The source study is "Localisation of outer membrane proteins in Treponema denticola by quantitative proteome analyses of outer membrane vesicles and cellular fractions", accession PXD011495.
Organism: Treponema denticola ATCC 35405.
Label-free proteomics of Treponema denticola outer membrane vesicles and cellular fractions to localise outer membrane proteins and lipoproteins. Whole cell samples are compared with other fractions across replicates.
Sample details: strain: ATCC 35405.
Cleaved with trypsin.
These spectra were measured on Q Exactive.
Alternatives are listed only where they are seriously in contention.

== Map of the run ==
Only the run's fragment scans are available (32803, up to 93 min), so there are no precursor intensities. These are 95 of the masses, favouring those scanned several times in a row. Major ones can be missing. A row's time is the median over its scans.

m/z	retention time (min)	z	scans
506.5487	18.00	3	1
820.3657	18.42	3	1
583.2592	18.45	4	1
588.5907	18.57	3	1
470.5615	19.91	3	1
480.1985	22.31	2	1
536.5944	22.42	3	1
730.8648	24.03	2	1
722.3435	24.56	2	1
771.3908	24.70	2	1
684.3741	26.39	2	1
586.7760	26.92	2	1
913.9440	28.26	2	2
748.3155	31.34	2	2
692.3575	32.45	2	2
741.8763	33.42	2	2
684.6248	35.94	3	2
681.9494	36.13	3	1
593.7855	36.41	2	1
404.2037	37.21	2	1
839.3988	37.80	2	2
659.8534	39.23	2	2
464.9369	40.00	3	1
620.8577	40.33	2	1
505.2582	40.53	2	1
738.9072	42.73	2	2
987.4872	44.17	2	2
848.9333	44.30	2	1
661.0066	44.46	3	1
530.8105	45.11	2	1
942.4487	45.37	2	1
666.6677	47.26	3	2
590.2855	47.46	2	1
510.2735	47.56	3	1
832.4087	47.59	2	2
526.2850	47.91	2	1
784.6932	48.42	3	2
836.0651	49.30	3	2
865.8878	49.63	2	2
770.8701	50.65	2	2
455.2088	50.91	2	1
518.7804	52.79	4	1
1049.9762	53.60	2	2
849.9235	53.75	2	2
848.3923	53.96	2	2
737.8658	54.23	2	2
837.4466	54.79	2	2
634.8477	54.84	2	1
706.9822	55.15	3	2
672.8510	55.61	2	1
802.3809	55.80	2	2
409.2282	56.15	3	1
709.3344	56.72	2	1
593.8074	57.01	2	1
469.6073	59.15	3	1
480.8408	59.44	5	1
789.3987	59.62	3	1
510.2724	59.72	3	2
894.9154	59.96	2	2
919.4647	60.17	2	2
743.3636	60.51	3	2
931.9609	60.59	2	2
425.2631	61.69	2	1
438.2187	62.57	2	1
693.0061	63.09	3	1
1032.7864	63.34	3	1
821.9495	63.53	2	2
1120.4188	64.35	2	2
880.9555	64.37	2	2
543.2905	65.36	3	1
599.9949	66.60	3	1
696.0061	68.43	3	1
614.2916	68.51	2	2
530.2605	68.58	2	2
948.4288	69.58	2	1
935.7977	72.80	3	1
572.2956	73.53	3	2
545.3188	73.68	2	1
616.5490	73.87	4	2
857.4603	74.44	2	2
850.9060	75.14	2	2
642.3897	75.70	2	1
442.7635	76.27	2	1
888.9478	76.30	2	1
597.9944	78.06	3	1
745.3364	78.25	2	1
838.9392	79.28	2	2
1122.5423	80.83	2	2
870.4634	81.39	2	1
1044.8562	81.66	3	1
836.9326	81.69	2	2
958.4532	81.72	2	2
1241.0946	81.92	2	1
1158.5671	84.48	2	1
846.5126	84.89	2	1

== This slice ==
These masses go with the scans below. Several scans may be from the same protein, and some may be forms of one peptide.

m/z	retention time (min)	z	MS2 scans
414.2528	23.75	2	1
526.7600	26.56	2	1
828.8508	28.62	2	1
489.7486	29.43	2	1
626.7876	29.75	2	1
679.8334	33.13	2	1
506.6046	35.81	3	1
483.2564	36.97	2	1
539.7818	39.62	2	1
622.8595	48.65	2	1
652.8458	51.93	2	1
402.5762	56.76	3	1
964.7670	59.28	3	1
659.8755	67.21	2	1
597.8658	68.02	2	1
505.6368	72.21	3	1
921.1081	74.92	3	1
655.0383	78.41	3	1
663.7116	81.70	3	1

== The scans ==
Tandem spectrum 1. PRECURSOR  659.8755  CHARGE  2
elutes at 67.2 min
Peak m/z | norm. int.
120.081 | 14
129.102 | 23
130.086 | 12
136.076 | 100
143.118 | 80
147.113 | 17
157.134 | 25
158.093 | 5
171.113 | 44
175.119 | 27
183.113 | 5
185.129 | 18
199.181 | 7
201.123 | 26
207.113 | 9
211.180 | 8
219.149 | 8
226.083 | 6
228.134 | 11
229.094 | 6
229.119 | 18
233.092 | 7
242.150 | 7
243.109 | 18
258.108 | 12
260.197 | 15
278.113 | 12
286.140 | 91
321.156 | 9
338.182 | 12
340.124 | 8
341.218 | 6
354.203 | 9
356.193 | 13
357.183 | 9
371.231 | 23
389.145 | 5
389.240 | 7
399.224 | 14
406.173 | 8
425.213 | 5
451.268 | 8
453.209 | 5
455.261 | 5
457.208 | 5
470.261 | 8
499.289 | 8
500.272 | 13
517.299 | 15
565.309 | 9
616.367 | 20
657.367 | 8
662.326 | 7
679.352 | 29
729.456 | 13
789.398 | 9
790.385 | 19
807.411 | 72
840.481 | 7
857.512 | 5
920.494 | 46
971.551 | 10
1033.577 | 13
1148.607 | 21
Peptide candidates:
1. LAYNQLVQEIK, fairly confident
Matched peaks:
m/z 136.076: immonium Y
m/z 157.134: a2
m/z 371.231: y3-H2O
m/z 129.102: y1-H2O
m/z 616.367: y5
m/z 185.129: b2
m/z 147.113: y1
m/z 260.197: y2
m/z 517.299: y4
m/z 729.456: y6
m/z 356.193: int NQL
m/z 500.272: y4-NH3
m/z 130.086: y1-NH3
m/z 971.551: y8
m/z 499.289: y4-H2O
m/z 406.173: int YNQ
m/z 470.261: int LVQE
m/z 840.481: y7-NH3
m/z 389.240: y3
m/z 341.218: int QLV
m/z 857.512: y7
m/z 455.261: int NQLV

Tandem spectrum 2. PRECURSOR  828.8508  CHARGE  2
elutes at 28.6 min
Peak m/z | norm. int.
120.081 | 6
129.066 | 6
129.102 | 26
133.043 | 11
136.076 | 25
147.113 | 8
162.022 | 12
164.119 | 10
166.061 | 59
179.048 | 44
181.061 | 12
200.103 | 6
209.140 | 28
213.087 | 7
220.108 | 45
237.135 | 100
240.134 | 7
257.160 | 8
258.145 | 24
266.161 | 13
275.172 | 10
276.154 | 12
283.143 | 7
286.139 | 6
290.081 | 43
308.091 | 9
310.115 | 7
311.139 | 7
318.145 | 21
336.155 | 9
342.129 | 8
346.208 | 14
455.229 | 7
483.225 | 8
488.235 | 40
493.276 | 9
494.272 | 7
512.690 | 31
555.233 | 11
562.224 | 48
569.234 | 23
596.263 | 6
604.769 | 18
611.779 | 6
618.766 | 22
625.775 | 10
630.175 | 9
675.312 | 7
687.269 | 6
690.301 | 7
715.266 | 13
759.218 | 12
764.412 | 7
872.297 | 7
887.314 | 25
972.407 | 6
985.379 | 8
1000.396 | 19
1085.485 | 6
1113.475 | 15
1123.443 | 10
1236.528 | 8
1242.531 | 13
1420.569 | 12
Peptide candidates:
1. VHKEC[+57.0215]C[+57.0215]HGDLLEC[+57.0215], confident
Matched peaks:
m/z 237.135: b2
m/z 562.224: b9++
m/z 179.048: y1
m/z 290.081: y2-H2O
m/z 209.140: a2
m/z 618.766: b10++
m/z 1420.569: y11
m/z 133.043: immonium C(cam)
m/z 555.233: int HKEC[+57.0215]
m/z 1123.443: b9
m/z 308.091: y2
m/z 985.379: y8-H2O
m/z 1236.528: b10
m/z 310.115: int HGD
m/z 494.272: b4
m/z 675.312: b11++
m/z 286.139: int GDL

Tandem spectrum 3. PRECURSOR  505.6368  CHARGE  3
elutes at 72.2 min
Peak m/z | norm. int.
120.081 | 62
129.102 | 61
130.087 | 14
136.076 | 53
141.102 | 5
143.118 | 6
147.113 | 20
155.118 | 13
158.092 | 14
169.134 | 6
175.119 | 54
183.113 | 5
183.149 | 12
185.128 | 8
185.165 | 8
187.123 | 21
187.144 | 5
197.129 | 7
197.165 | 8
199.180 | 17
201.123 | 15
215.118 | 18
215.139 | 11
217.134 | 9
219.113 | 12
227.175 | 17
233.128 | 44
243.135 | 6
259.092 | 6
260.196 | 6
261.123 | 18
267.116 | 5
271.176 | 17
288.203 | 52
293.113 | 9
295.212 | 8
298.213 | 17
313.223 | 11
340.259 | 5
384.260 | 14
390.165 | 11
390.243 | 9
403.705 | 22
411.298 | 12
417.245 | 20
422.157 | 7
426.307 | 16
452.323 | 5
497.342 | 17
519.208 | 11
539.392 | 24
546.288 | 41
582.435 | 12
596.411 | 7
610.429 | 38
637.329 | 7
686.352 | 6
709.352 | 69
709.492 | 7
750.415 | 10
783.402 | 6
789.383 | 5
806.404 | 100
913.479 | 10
Peptide candidates:
1. KALLLAVPYEELR, confident
Matched peaks:
m/z 806.404: y6
m/z 709.352: y5
m/z 175.119: y1
m/z 136.076: immonium Y
m/z 288.203: y2
m/z 233.128: int PY-CO
m/z 546.288: y4
m/z 610.429: b6
m/z 539.392: b5
m/z 403.705: y6++
m/z 417.245: y3
m/z 261.123: int PY
m/z 199.180: int LL-CO
m/z 298.213: int ALL
m/z 227.175: int LL
m/z 271.176: y2-NH3
m/z 426.307: b4
m/z 158.092: y1-NH3
m/z 411.298: int ALLL
m/z 582.435: a6
m/z 313.223: b3
m/z 390.165: int PYE
m/z 215.139: int EL-CO
m/z 519.208: int PYEE
m/z 293.113: int YE
m/z 295.212: b3-H2O
m/z 185.128: int AL
m/z 709.492: b7
m/z 197.129: int VP
m/z 422.157: int YEE
m/z 259.092: int EE
m/z 243.135: int EL
m/z 169.134: int VP-CO
m/z 340.259: int LLL
m/z 789.383: y6-NH3
m/z 183.113: b2-NH3

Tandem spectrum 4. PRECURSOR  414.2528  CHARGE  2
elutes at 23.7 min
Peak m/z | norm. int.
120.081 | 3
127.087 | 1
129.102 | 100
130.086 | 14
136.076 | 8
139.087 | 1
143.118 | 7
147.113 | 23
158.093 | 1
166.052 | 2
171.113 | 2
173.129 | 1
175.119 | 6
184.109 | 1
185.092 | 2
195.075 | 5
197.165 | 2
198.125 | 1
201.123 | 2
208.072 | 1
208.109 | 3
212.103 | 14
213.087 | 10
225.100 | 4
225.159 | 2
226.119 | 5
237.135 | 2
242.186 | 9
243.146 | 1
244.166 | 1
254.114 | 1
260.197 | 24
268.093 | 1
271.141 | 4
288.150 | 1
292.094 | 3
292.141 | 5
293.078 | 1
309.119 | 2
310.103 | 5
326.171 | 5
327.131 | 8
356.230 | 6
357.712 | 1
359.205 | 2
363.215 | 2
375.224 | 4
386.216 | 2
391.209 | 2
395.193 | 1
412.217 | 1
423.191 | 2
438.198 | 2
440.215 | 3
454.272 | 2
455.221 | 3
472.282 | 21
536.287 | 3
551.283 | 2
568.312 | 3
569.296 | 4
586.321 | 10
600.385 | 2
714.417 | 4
Peptide candidates:
1. LKNPDIK, confident
Matched peaks:
m/z 129.102: y1-H2O
m/z 260.197: y2
m/z 147.113: y1
m/z 472.282: y4
m/z 130.086: y1-NH3
m/z 586.321: y5
m/z 242.186: b2
m/z 327.131: int NPD
m/z 356.230: b3
m/z 326.171: int PDI
m/z 714.417: y6
m/z 569.296: y5-NH3
m/z 375.224: y3
m/z 440.215: int NPDI
m/z 568.312: b5
m/z 551.283: b5-NH3
m/z 454.272: y4-H2O
m/z 225.159: b2-NH3
m/z 357.712: y6++

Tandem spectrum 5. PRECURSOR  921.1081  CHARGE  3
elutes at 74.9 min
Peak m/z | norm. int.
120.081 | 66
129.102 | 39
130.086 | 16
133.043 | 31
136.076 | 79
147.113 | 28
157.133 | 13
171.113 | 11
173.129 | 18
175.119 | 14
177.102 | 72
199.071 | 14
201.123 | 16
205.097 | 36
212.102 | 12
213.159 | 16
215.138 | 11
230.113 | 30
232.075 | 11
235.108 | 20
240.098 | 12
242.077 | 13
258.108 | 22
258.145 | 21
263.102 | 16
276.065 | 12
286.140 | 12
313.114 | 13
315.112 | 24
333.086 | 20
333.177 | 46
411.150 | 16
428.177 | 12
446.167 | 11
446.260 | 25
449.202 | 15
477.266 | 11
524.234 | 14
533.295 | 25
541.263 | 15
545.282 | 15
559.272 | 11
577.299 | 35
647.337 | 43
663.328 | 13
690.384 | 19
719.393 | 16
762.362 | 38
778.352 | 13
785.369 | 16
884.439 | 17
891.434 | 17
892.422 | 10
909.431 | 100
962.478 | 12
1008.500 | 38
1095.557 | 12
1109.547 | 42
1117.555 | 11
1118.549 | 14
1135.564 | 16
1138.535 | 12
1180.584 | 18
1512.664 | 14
Peptide candidates:
1. QETSIKDVYAIGDC[+57.0215]ATVFDNSLGEK via the M+1 peak, confident
Matched peaks:
m/z 909.431: y8
m/z 136.076: immonium Y
m/z 120.081: immonium F
m/z 333.177: y3
m/z 647.337: y6
m/z 1109.547: y10
m/z 129.102: y1-H2O
m/z 1008.500: y9
m/z 762.362: y7
m/z 133.043: immonium C(cam)
m/z 230.113: a2
m/z 147.113: y1
m/z 533.295: y5
m/z 446.260: y4
m/z 258.108: b2
m/z 258.145: y2-H2O
m/z 333.086: int GDC[+57.0215]
m/z 235.108: int YA
m/z 173.129: int SI-CO
m/z 1180.584: y11
m/z 884.439: b8-NH3
m/z 785.369: b7-NH3
m/z 201.123: int SI
m/z 263.102: int FD
m/z 130.086: y1-NH3
m/z 1135.564: b10
m/z 541.263: b5-H2O
m/z 449.202: int DVYA
m/z 1118.549: b10-H2O isotope
m/z 1512.664: y14
m/z 286.140: int IGD
m/z 276.065: int DC[+57.0215]
m/z 428.177: b4-H2O
m/z 240.098: b2-H2O
m/z 232.075: int C[+57.0215]A
m/z 1117.555: b10-H2O
m/z 559.272: b5
m/z 171.113: int IG

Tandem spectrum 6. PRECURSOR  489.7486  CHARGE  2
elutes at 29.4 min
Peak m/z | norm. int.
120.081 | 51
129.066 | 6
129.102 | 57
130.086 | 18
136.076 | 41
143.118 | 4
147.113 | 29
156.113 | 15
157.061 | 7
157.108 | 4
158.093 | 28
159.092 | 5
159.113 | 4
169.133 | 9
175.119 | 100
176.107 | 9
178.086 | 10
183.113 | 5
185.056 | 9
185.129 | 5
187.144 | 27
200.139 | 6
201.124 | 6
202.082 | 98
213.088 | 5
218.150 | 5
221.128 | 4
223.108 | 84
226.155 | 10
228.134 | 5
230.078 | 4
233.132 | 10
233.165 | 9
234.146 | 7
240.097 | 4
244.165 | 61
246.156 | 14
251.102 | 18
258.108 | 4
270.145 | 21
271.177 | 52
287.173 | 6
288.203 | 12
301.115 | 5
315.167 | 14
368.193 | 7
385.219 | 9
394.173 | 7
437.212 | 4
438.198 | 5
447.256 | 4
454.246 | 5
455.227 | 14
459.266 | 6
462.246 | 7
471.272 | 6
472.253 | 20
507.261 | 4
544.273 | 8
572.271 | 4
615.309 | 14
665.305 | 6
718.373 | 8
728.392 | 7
Peptide candidates:
1. SYLAANDPK, fairly confident
Matched peaks:
m/z 223.108: a2
m/z 244.165: y2
m/z 129.102: y1-H2O
m/z 136.076: immonium Y
m/z 147.113: y1
m/z 130.086: y1-NH3
m/z 251.102: b2
m/z 455.227: y4-H2O
m/z 615.309: y6
m/z 226.155: y2-H2O
m/z 544.273: y5
m/z 728.392: y7
m/z 301.115: int AND

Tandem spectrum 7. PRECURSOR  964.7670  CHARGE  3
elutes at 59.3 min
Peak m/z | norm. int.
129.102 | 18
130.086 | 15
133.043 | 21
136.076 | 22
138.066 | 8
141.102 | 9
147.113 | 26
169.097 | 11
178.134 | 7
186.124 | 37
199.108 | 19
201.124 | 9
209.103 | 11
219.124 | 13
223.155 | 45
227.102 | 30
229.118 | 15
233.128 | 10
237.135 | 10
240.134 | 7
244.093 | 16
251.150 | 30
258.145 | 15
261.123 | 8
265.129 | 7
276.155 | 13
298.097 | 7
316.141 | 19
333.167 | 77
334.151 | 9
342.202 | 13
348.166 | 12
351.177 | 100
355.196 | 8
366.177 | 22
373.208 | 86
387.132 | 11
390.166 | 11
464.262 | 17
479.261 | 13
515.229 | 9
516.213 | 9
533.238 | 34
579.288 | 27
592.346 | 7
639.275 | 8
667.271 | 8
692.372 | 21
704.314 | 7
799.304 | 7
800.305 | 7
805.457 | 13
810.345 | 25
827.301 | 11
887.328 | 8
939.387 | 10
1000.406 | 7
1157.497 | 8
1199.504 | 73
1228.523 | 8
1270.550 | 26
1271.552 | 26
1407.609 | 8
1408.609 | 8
Peptide candidates: no reliable match

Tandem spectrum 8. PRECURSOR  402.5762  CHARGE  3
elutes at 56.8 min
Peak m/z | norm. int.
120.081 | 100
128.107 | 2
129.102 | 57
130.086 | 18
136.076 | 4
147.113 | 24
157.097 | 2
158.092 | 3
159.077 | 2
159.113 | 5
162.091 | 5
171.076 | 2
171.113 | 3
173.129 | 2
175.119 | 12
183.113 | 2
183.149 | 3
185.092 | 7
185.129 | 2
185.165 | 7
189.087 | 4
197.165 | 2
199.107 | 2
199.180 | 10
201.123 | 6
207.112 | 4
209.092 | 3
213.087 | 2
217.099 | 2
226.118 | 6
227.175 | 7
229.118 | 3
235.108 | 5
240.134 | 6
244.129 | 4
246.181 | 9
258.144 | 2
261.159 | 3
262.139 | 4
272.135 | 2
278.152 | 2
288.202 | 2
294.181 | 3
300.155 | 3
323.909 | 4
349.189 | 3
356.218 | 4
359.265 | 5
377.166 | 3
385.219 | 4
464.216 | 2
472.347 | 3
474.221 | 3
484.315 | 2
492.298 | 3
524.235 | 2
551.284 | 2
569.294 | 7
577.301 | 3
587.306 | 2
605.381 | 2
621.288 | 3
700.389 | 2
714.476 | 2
Peptide candidates:
1. FSEKELILVK, confident
Matched peaks:
m/z 120.081: immonium F
m/z 129.102: y1-H2O
m/z 147.113: y1
m/z 130.086: y1-NH3
m/z 199.180: int LI-CO
m/z 246.181: y2
m/z 227.175: int LI
m/z 240.134: int EK-H2O
m/z 359.265: y3
m/z 235.108: b2
m/z 207.112: a2
m/z 356.218: int ELI
m/z 474.221: int SEKE
m/z 621.288: b5
m/z 472.347: y4
m/z 714.476: y6
m/z 217.099: b2-H2O
m/z 258.144: int EK
m/z 484.315: int KELI

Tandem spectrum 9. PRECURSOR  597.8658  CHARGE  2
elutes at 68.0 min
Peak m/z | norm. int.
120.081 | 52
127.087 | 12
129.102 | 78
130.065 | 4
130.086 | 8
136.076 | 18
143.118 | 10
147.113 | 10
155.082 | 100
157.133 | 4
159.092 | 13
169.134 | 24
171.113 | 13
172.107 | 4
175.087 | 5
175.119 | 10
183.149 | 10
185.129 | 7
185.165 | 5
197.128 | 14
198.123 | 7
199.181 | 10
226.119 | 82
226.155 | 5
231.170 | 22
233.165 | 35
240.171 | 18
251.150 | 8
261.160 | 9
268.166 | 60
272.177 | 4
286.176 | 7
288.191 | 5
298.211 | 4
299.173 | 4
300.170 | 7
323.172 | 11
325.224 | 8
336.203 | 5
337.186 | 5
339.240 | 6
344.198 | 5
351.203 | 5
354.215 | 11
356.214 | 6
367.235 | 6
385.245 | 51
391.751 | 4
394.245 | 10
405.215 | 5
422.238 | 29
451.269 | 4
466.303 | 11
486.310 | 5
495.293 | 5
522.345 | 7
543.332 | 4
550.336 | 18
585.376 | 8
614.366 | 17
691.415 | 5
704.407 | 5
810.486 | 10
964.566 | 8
Peptide candidates:
1. FIKPQPVPGLV, confident
Matched peaks:
m/z 268.166: int PGL
m/z 120.081: immonium F
m/z 385.245: y4
m/z 233.165: a2
m/z 422.238: int PQPV
m/z 231.170: y2
m/z 614.366: b5
m/z 323.172: int PQP
m/z 354.215: int KPQ
m/z 810.486: b7
m/z 261.160: b2
m/z 964.566: b9
m/z 356.214: b6++
m/z 339.240: int IKP
m/z 367.235: y4-H2O
m/z 288.191: y3
m/z 486.310: b4
m/z 351.203: int PVPG
m/z 299.173: b5-NH3++
m/z 451.269: int KPQP

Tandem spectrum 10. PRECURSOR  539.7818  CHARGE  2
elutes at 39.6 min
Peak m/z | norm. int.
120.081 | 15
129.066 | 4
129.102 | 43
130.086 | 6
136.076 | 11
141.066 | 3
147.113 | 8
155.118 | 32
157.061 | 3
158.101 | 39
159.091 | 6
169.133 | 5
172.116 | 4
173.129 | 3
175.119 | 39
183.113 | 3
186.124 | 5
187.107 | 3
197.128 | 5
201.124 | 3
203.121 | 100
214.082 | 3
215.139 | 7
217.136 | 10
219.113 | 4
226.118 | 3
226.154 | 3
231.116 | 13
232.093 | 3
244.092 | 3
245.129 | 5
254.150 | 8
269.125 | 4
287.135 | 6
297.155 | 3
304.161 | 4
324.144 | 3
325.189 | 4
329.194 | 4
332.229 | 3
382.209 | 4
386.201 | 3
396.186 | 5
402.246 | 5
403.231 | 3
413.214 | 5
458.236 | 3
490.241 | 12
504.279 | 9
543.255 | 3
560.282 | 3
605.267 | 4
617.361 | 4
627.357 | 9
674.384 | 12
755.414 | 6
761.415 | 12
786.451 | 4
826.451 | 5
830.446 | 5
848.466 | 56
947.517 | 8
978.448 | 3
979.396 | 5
Peptide candidates:
1. MVSSGLTVER, confident
Matched peaks:
m/z 203.121: a2
m/z 175.119: y1
m/z 231.116: b2
m/z 761.415: y7
m/z 674.384: y6
m/z 504.279: y4
m/z 947.517: y9
m/z 287.135: y2-NH3
m/z 304.161: y2
m/z 617.361: y5
m/z 386.201: y3-NH3
m/z 403.231: y3
m/z 214.082: int SSG-H2O
m/z 232.093: int SSG

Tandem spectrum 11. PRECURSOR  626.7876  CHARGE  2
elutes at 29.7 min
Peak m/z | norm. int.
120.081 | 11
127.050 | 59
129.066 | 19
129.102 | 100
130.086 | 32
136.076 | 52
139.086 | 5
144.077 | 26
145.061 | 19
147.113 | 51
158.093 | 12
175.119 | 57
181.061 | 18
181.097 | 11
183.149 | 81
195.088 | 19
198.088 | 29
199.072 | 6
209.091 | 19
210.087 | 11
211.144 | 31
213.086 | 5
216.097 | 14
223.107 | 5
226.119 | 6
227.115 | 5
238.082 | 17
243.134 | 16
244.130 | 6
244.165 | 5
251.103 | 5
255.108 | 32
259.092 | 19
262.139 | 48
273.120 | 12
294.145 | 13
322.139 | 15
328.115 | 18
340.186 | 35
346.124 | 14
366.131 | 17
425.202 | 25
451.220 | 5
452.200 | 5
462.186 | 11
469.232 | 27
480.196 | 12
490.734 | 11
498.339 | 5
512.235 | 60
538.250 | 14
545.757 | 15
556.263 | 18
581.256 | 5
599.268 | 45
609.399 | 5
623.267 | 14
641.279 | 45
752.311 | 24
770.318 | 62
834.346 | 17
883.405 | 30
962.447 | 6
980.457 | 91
Peptide candidates:
1. GSQPIEESYDK, confident
Matched peaks:
m/z 129.102: y1-H2O
m/z 980.457: y8
m/z 183.149: int PI-CO
m/z 770.318: y6
m/z 512.235: y4
m/z 127.050: b2-H2O
m/z 136.076: immonium Y
m/z 147.113: y1
m/z 262.139: y2
m/z 641.279: y5
m/z 340.186: int PIE
m/z 130.086: y1-NH3
m/z 255.108: b3-H2O
m/z 211.144: int PI
m/z 883.405: y7
m/z 198.088: int SQ-H2O
m/z 469.232: int PIEE
m/z 425.202: y3
m/z 752.311: y6-H2O
m/z 259.092: int EE
m/z 145.061: b2
m/z 556.263: int PIEES
m/z 328.115: int EES-H2O
m/z 366.131: int SYD
m/z 243.134: int IE
m/z 545.757: y9-H2O++
m/z 346.124: int EES
m/z 216.097: int SQ
m/z 623.267: y5-H2O
m/z 273.120: b3
m/z 490.734: y8++
m/z 226.119: int QP
m/z 962.447: y8-H2O
m/z 244.130: y2-H2O
m/z 251.103: int SY
m/z 223.107: int SY-CO

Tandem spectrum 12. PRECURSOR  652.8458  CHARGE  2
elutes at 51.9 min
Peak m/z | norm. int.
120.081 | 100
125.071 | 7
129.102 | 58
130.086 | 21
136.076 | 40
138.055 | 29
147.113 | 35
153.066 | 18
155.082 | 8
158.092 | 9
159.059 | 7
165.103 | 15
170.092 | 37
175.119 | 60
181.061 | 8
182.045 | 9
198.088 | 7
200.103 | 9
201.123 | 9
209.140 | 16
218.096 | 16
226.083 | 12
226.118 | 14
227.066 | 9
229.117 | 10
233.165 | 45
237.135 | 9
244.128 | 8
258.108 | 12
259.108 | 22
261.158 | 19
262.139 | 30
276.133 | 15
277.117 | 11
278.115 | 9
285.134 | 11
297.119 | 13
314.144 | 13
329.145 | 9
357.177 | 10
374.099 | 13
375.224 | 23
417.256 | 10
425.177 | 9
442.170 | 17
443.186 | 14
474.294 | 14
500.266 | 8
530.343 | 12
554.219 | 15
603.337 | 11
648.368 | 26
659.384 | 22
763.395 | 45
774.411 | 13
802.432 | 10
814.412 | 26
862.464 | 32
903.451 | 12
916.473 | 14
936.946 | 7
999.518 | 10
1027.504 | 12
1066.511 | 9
Peptide candidates:
1. IFQNAQEVIDK, confident
Matched peaks:
m/z 120.081: immonium F
m/z 129.102: y1-H2O
m/z 233.165: a2
m/z 147.113: y1
m/z 262.139: y2
m/z 375.224: y3
m/z 130.086: y1-NH3
m/z 261.158: b2
m/z 916.473: y8
m/z 474.294: y4
m/z 443.186: int NAQE
m/z 314.144: int QNA
m/z 1027.504: y9-NH3
m/z 603.337: y5
m/z 357.177: int QEV
m/z 802.432: y7
m/z 329.145: int AQE
m/z 244.128: y2-H2O

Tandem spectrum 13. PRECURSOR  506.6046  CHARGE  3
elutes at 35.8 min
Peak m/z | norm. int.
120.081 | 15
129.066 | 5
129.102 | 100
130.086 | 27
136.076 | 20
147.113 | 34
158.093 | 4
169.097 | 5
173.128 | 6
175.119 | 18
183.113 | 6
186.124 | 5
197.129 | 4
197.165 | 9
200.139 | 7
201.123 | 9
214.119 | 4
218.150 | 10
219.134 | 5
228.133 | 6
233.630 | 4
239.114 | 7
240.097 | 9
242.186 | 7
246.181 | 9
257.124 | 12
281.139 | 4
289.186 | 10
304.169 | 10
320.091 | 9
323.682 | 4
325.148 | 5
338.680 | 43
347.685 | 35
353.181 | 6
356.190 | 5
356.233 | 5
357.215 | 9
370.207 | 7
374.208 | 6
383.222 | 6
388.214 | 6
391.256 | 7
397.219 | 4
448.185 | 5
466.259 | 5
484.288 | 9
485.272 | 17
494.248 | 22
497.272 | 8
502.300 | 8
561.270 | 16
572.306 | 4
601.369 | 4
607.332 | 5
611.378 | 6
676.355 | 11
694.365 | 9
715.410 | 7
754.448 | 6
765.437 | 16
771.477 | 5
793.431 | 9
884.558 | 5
Peptide candidates:
1. IKGM[+15.9949]DLENVQQVK, confident
Matched peaks:
m/z 129.102: y1-H2O
m/z 147.113: y1
m/z 130.086: y1-NH3
m/z 485.272: y4-NH3
m/z 561.270: b5
m/z 357.215: y3-NH3
m/z 320.091: int GM[+15.9949]D
m/z 246.181: y2
m/z 484.288: y4-H2O
m/z 497.272: b5-CH4SO
m/z 502.300: y4
m/z 715.410: y6
m/z 242.186: b2
m/z 448.185: int KGM[+15.9949]D
m/z 356.190: int VQQ
m/z 601.369: y5
m/z 281.139: b5++

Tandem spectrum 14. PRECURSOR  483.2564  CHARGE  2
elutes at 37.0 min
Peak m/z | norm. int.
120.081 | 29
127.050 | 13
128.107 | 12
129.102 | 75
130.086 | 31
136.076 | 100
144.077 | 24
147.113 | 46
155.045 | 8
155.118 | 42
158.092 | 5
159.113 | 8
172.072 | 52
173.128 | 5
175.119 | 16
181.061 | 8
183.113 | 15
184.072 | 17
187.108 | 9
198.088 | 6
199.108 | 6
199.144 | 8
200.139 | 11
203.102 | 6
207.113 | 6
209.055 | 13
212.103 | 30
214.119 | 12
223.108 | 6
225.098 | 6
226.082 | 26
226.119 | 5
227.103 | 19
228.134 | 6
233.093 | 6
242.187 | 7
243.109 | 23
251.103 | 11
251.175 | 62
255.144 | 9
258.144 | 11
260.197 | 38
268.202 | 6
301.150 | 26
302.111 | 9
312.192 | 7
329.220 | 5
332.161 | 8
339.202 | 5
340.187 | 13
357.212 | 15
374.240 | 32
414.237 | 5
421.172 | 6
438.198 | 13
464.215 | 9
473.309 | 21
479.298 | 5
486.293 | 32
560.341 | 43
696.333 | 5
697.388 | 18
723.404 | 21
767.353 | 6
Peptide candidates:
1. NGAYSVNLK, confident
Matched peaks:
m/z 136.076: immonium Y
m/z 129.102: y1-H2O
m/z 172.072: b2
m/z 147.113: y1
m/z 560.341: y5
m/z 260.197: y2
m/z 374.240: y3
m/z 130.086: y1-NH3
m/z 301.150: int SVN
m/z 226.082: b3-NH3
m/z 144.077: a2
m/z 243.109: b3
m/z 723.404: y6
m/z 473.309: y4
m/z 357.212: y3-NH3
m/z 214.119: int VN
m/z 200.139: int NL-CO
m/z 251.103: int YS
m/z 464.215: int YSVN
m/z 187.108: int SV
m/z 159.113: int SV-CO
m/z 155.045: b2-NH3
m/z 242.187: y2-H2O
m/z 233.093: int YS-H2O
m/z 225.098: b3-H2O
m/z 228.134: int NL
m/z 223.108: int YS-CO
m/z 414.237: int SVNL

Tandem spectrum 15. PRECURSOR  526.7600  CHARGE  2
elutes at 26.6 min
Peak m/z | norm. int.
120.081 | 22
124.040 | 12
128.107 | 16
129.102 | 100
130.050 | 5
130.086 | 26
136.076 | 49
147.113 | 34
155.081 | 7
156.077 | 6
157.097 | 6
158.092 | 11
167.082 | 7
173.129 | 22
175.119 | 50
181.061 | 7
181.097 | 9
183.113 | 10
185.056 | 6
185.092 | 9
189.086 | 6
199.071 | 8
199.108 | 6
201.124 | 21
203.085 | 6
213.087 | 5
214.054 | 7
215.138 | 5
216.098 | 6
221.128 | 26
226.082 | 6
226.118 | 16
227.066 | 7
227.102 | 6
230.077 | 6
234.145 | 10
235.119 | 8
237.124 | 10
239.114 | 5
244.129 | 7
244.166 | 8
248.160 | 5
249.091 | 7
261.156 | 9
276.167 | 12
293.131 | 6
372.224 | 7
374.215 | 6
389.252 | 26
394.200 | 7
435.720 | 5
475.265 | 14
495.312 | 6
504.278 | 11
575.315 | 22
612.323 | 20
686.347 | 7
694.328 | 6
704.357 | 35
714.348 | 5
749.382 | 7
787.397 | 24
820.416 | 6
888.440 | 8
Peptide candidates:
1. VTM[+15.9949]EADITR via the M+1 peak, confident
Matched peaks:
m/z 175.119: y1
m/z 704.357: y6
m/z 389.252: y3
m/z 787.397: y7-CH4SO
m/z 173.129: a2
m/z 575.315: y5
m/z 201.124: b2
m/z 276.167: y2
m/z 158.092: y1-NH3
m/z 504.278: y4
m/z 183.113: b2-H2O
m/z 888.440: y8-CH4SO
m/z 372.224: y3-NH3
m/z 686.347: y6-H2O
m/z 244.129: y4-NH3++

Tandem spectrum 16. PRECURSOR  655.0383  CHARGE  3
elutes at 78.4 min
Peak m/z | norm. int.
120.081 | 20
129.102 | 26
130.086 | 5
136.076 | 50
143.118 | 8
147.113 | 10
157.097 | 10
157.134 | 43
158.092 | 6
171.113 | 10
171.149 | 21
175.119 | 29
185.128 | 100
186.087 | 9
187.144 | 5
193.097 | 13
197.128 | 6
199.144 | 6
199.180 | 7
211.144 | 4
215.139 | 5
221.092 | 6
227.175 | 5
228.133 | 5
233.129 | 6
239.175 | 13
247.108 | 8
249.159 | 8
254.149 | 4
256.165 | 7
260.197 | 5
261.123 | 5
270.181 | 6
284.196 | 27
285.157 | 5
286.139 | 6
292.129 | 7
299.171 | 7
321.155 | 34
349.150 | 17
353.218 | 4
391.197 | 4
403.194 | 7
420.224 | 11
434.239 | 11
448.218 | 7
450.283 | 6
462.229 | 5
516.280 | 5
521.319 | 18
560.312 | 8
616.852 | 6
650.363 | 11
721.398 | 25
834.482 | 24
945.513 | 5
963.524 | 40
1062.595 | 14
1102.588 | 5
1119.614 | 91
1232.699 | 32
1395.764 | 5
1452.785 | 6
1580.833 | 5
Peptide candidates:
1. IAVVGAGYIGVELAEAFKR, confident
Matched peaks:
m/z 185.128: b2
m/z 1119.614: y10
m/z 136.076: immonium Y
m/z 157.134: a2
m/z 963.524: y8
m/z 1232.699: y11
m/z 175.119: y1
m/z 284.196: b3
m/z 129.102: int VG-CO
m/z 721.398: y6
m/z 834.482: y7
m/z 171.149: int VV-CO
m/z 120.081: immonium F
m/z 521.319: y4
m/z 349.150: int GAGY
m/z 1062.595: y9
m/z 193.097: int GY-CO
m/z 650.363: y5
m/z 171.113: int AV
m/z 157.097: int VG
m/z 186.087: int GAG
m/z 143.118: int AV-CO
m/z 560.312: y10++
m/z 292.129: int AGY
m/z 256.165: int VVG
m/z 199.144: int VV
m/z 616.852: y11++
m/z 221.092: int GY
m/z 1452.785: y13
m/z 270.181: int AVV
m/z 450.283: y3
m/z 286.139: int GVE
m/z 158.092: y1-NH3
m/z 228.133: int VGA
m/z 945.513: y8-H2O
m/z 285.157: int VGAG
m/z 1102.588: y10-NH3
m/z 1580.833: y15
m/z 1395.764: y12
m/z 391.197: int GYIG

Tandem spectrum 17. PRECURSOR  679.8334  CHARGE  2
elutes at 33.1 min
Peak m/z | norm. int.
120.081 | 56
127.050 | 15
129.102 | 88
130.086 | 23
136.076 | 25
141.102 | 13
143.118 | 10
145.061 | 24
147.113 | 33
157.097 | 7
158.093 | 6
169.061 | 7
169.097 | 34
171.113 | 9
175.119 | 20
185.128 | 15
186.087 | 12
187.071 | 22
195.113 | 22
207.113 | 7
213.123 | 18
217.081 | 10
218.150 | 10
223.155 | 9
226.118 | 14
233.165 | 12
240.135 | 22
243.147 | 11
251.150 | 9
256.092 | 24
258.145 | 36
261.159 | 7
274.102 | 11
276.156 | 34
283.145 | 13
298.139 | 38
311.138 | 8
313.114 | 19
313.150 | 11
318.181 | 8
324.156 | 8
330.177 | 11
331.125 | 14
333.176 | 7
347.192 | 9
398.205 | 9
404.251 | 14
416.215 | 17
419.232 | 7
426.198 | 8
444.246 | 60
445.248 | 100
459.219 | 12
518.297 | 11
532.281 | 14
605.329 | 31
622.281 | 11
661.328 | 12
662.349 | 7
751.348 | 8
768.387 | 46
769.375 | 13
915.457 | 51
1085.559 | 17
Peptide candidates:
1. GSEGLFYSNKEK, confident
Matched peaks:
m/z 129.102: y1-H2O
m/z 120.081: immonium F
m/z 915.457: y7
m/z 768.387: y6
m/z 258.145: y2-H2O
m/z 276.156: y2
m/z 147.113: y1
m/z 605.329: y5
m/z 136.076: immonium Y
m/z 145.061: b2
m/z 256.092: b3-H2O
m/z 130.086: y1-NH3
m/z 313.114: b4-H2O
m/z 1085.559: y9
m/z 127.050: b2-H2O
m/z 404.251: y3
m/z 331.125: b4
m/z 459.219: int SNKE
m/z 274.102: b3
m/z 330.177: int SNK
m/z 518.297: y4
m/z 318.181: int GLF
m/z 426.198: b5-H2O

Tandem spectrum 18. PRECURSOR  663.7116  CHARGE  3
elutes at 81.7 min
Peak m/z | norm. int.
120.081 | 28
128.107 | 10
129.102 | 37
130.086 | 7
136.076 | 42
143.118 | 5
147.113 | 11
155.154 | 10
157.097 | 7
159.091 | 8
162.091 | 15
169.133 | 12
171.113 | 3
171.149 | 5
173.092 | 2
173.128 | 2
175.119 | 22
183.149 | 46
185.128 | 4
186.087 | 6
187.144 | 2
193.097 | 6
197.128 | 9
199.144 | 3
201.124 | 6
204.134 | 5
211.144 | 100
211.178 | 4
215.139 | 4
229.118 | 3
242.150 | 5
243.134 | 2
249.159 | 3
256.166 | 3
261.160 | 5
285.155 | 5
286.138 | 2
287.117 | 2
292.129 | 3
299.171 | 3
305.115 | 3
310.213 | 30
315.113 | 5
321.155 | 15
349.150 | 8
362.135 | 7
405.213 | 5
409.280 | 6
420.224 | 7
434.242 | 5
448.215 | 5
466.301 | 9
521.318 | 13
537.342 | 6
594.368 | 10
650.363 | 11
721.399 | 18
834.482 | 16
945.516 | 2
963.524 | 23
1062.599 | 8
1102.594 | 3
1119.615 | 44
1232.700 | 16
Relative to scan 16, this peptide measures about 26.02 Da heavier. Shared peaks include scan 16's y4, y5, y6, y7, y8, y9, y10 and y11. Shifted by that mass: scan 16's b2 to 211.144, b3 to 310.213.
Peptide candidates:
1. [+26.0157]-IAVVGAGYIGVELAEAFKR, fairly confident
Matched peaks:
m/z 211.144: b2
m/z 183.149: a2
m/z 1119.615: y10
m/z 136.076: immonium Y
m/z 129.102: int VG-CO
m/z 310.213: b3
m/z 120.081: immonium F
m/z 963.524: y8
m/z 175.119: y1
m/z 721.399: y6
m/z 1232.700: y11
m/z 834.482: y7
m/z 521.318: y4
m/z 650.363: y5
m/z 466.301: b5
m/z 1062.599: y9
m/z 349.150: int GAGY
m/z 157.097: int VG
m/z 186.087: int GAG
m/z 409.280: b4
m/z 537.342: b6
m/z 201.124: int VE-CO
m/z 171.149: int VV-CO
m/z 285.155: int VGAG
m/z 143.118: int AV-CO
m/z 261.160: y4++
m/z 405.213: int AGYI
m/z 185.128: int LA
m/z 215.139: int EL-CO
m/z 256.166: int VVG
m/z 199.144: int VV
m/z 292.129: int AGY
m/z 229.118: int VE
m/z 171.113: int AV
m/z 1102.594: y10-NH3
m/z 286.138: int GVE
m/z 945.516: y8-H2O
m/z 243.134: int EL

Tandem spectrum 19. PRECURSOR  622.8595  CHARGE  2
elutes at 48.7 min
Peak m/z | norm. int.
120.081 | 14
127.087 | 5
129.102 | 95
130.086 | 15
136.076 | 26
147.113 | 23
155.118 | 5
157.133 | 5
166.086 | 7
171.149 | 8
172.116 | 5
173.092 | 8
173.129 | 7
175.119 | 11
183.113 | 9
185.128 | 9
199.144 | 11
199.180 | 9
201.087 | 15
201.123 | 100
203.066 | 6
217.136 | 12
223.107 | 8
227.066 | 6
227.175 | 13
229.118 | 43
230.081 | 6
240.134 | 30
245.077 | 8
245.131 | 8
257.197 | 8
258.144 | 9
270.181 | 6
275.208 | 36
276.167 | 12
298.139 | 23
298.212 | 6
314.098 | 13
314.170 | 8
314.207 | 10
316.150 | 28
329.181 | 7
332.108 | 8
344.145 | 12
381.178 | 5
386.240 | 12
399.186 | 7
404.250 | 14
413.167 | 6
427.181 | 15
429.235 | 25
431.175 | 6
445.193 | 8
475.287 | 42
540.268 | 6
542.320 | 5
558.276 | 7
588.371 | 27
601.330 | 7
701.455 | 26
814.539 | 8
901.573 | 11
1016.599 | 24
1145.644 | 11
Peptide candidates: unassigned

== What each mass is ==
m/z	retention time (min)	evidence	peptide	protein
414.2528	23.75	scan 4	LKNPDIK	NADH oxidase (Q73RJ2)
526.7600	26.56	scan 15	VTM[+15.9949]EADITR via the M+1 peak	NADH oxidase (Q73RJ2)
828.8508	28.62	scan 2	VHKEC[+57.0215]C[+57.0215]HGDLLEC[+57.0215]	-
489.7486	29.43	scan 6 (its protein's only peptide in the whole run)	SYLAANDPK	Membrane protein, putative (Q73P69) (rests on one peptide)
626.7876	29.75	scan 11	GSQPIEESYDK	NADH oxidase (Q73RJ2)
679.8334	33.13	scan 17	GSEGLFYSNKEK	NADH oxidase (Q73RJ2)
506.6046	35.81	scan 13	IKGM[+15.9949]DLENVQQVK	NADH oxidase (Q73RJ2)
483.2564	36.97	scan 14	NGAYSVNLK	NADH oxidase (Q73RJ2)
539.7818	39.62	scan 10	MVSSGLTVER	NADH oxidase (Q73RJ2)
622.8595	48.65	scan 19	unlabelled	-
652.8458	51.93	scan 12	IFQNAQEVIDK	NADH oxidase (Q73RJ2)
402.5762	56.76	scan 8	FSEKELILVK	Bacterial extracellular solute-binding proteins, family 5 (Q73L17)
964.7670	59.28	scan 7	unlabelled	-
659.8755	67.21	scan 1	LAYNQLVQEIK	NADH oxidase (Q73RJ2)
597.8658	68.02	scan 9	FIKPQPVPGLV	Bacterial extracellular solute-binding proteins, family 5 (Q73L17)
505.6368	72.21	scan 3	KALLLAVPYEELR	Bacterial extracellular solute-binding proteins, family 5 (Q73L17)
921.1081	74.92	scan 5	QETSIKDVYAIGDC[+57.0215]ATVFDNSLGEK via the M+1 peak	NADH oxidase (Q73RJ2)
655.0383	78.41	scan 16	IAVVGAGYIGVELAEAFKR	NADH oxidase (Q73RJ2)
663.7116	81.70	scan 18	[+26.0157]-IAVVGAGYIGVELAEAFKR	NADH oxidase (Q73RJ2)

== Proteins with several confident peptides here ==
- Scans 1, 4, 5, 10, 11, 12, 13, 14, 15, 16, 17 and 18: 11 peptides of NADH oxidase (TDE_0096, Q73RJ2). These scans cover residues 55-66, 74-82, 96-106, 120-150, 152-170, 208-218, 260-293 and 336-345 of its 444 residues.
- Scans 3, 8 and 9: 3 peptides of Bacterial extracellular solute-binding proteins, family 5 (TDE_2049, Q73L17). These scans cover residues 216-225, 305-317 and 516-526 of its 530 residues.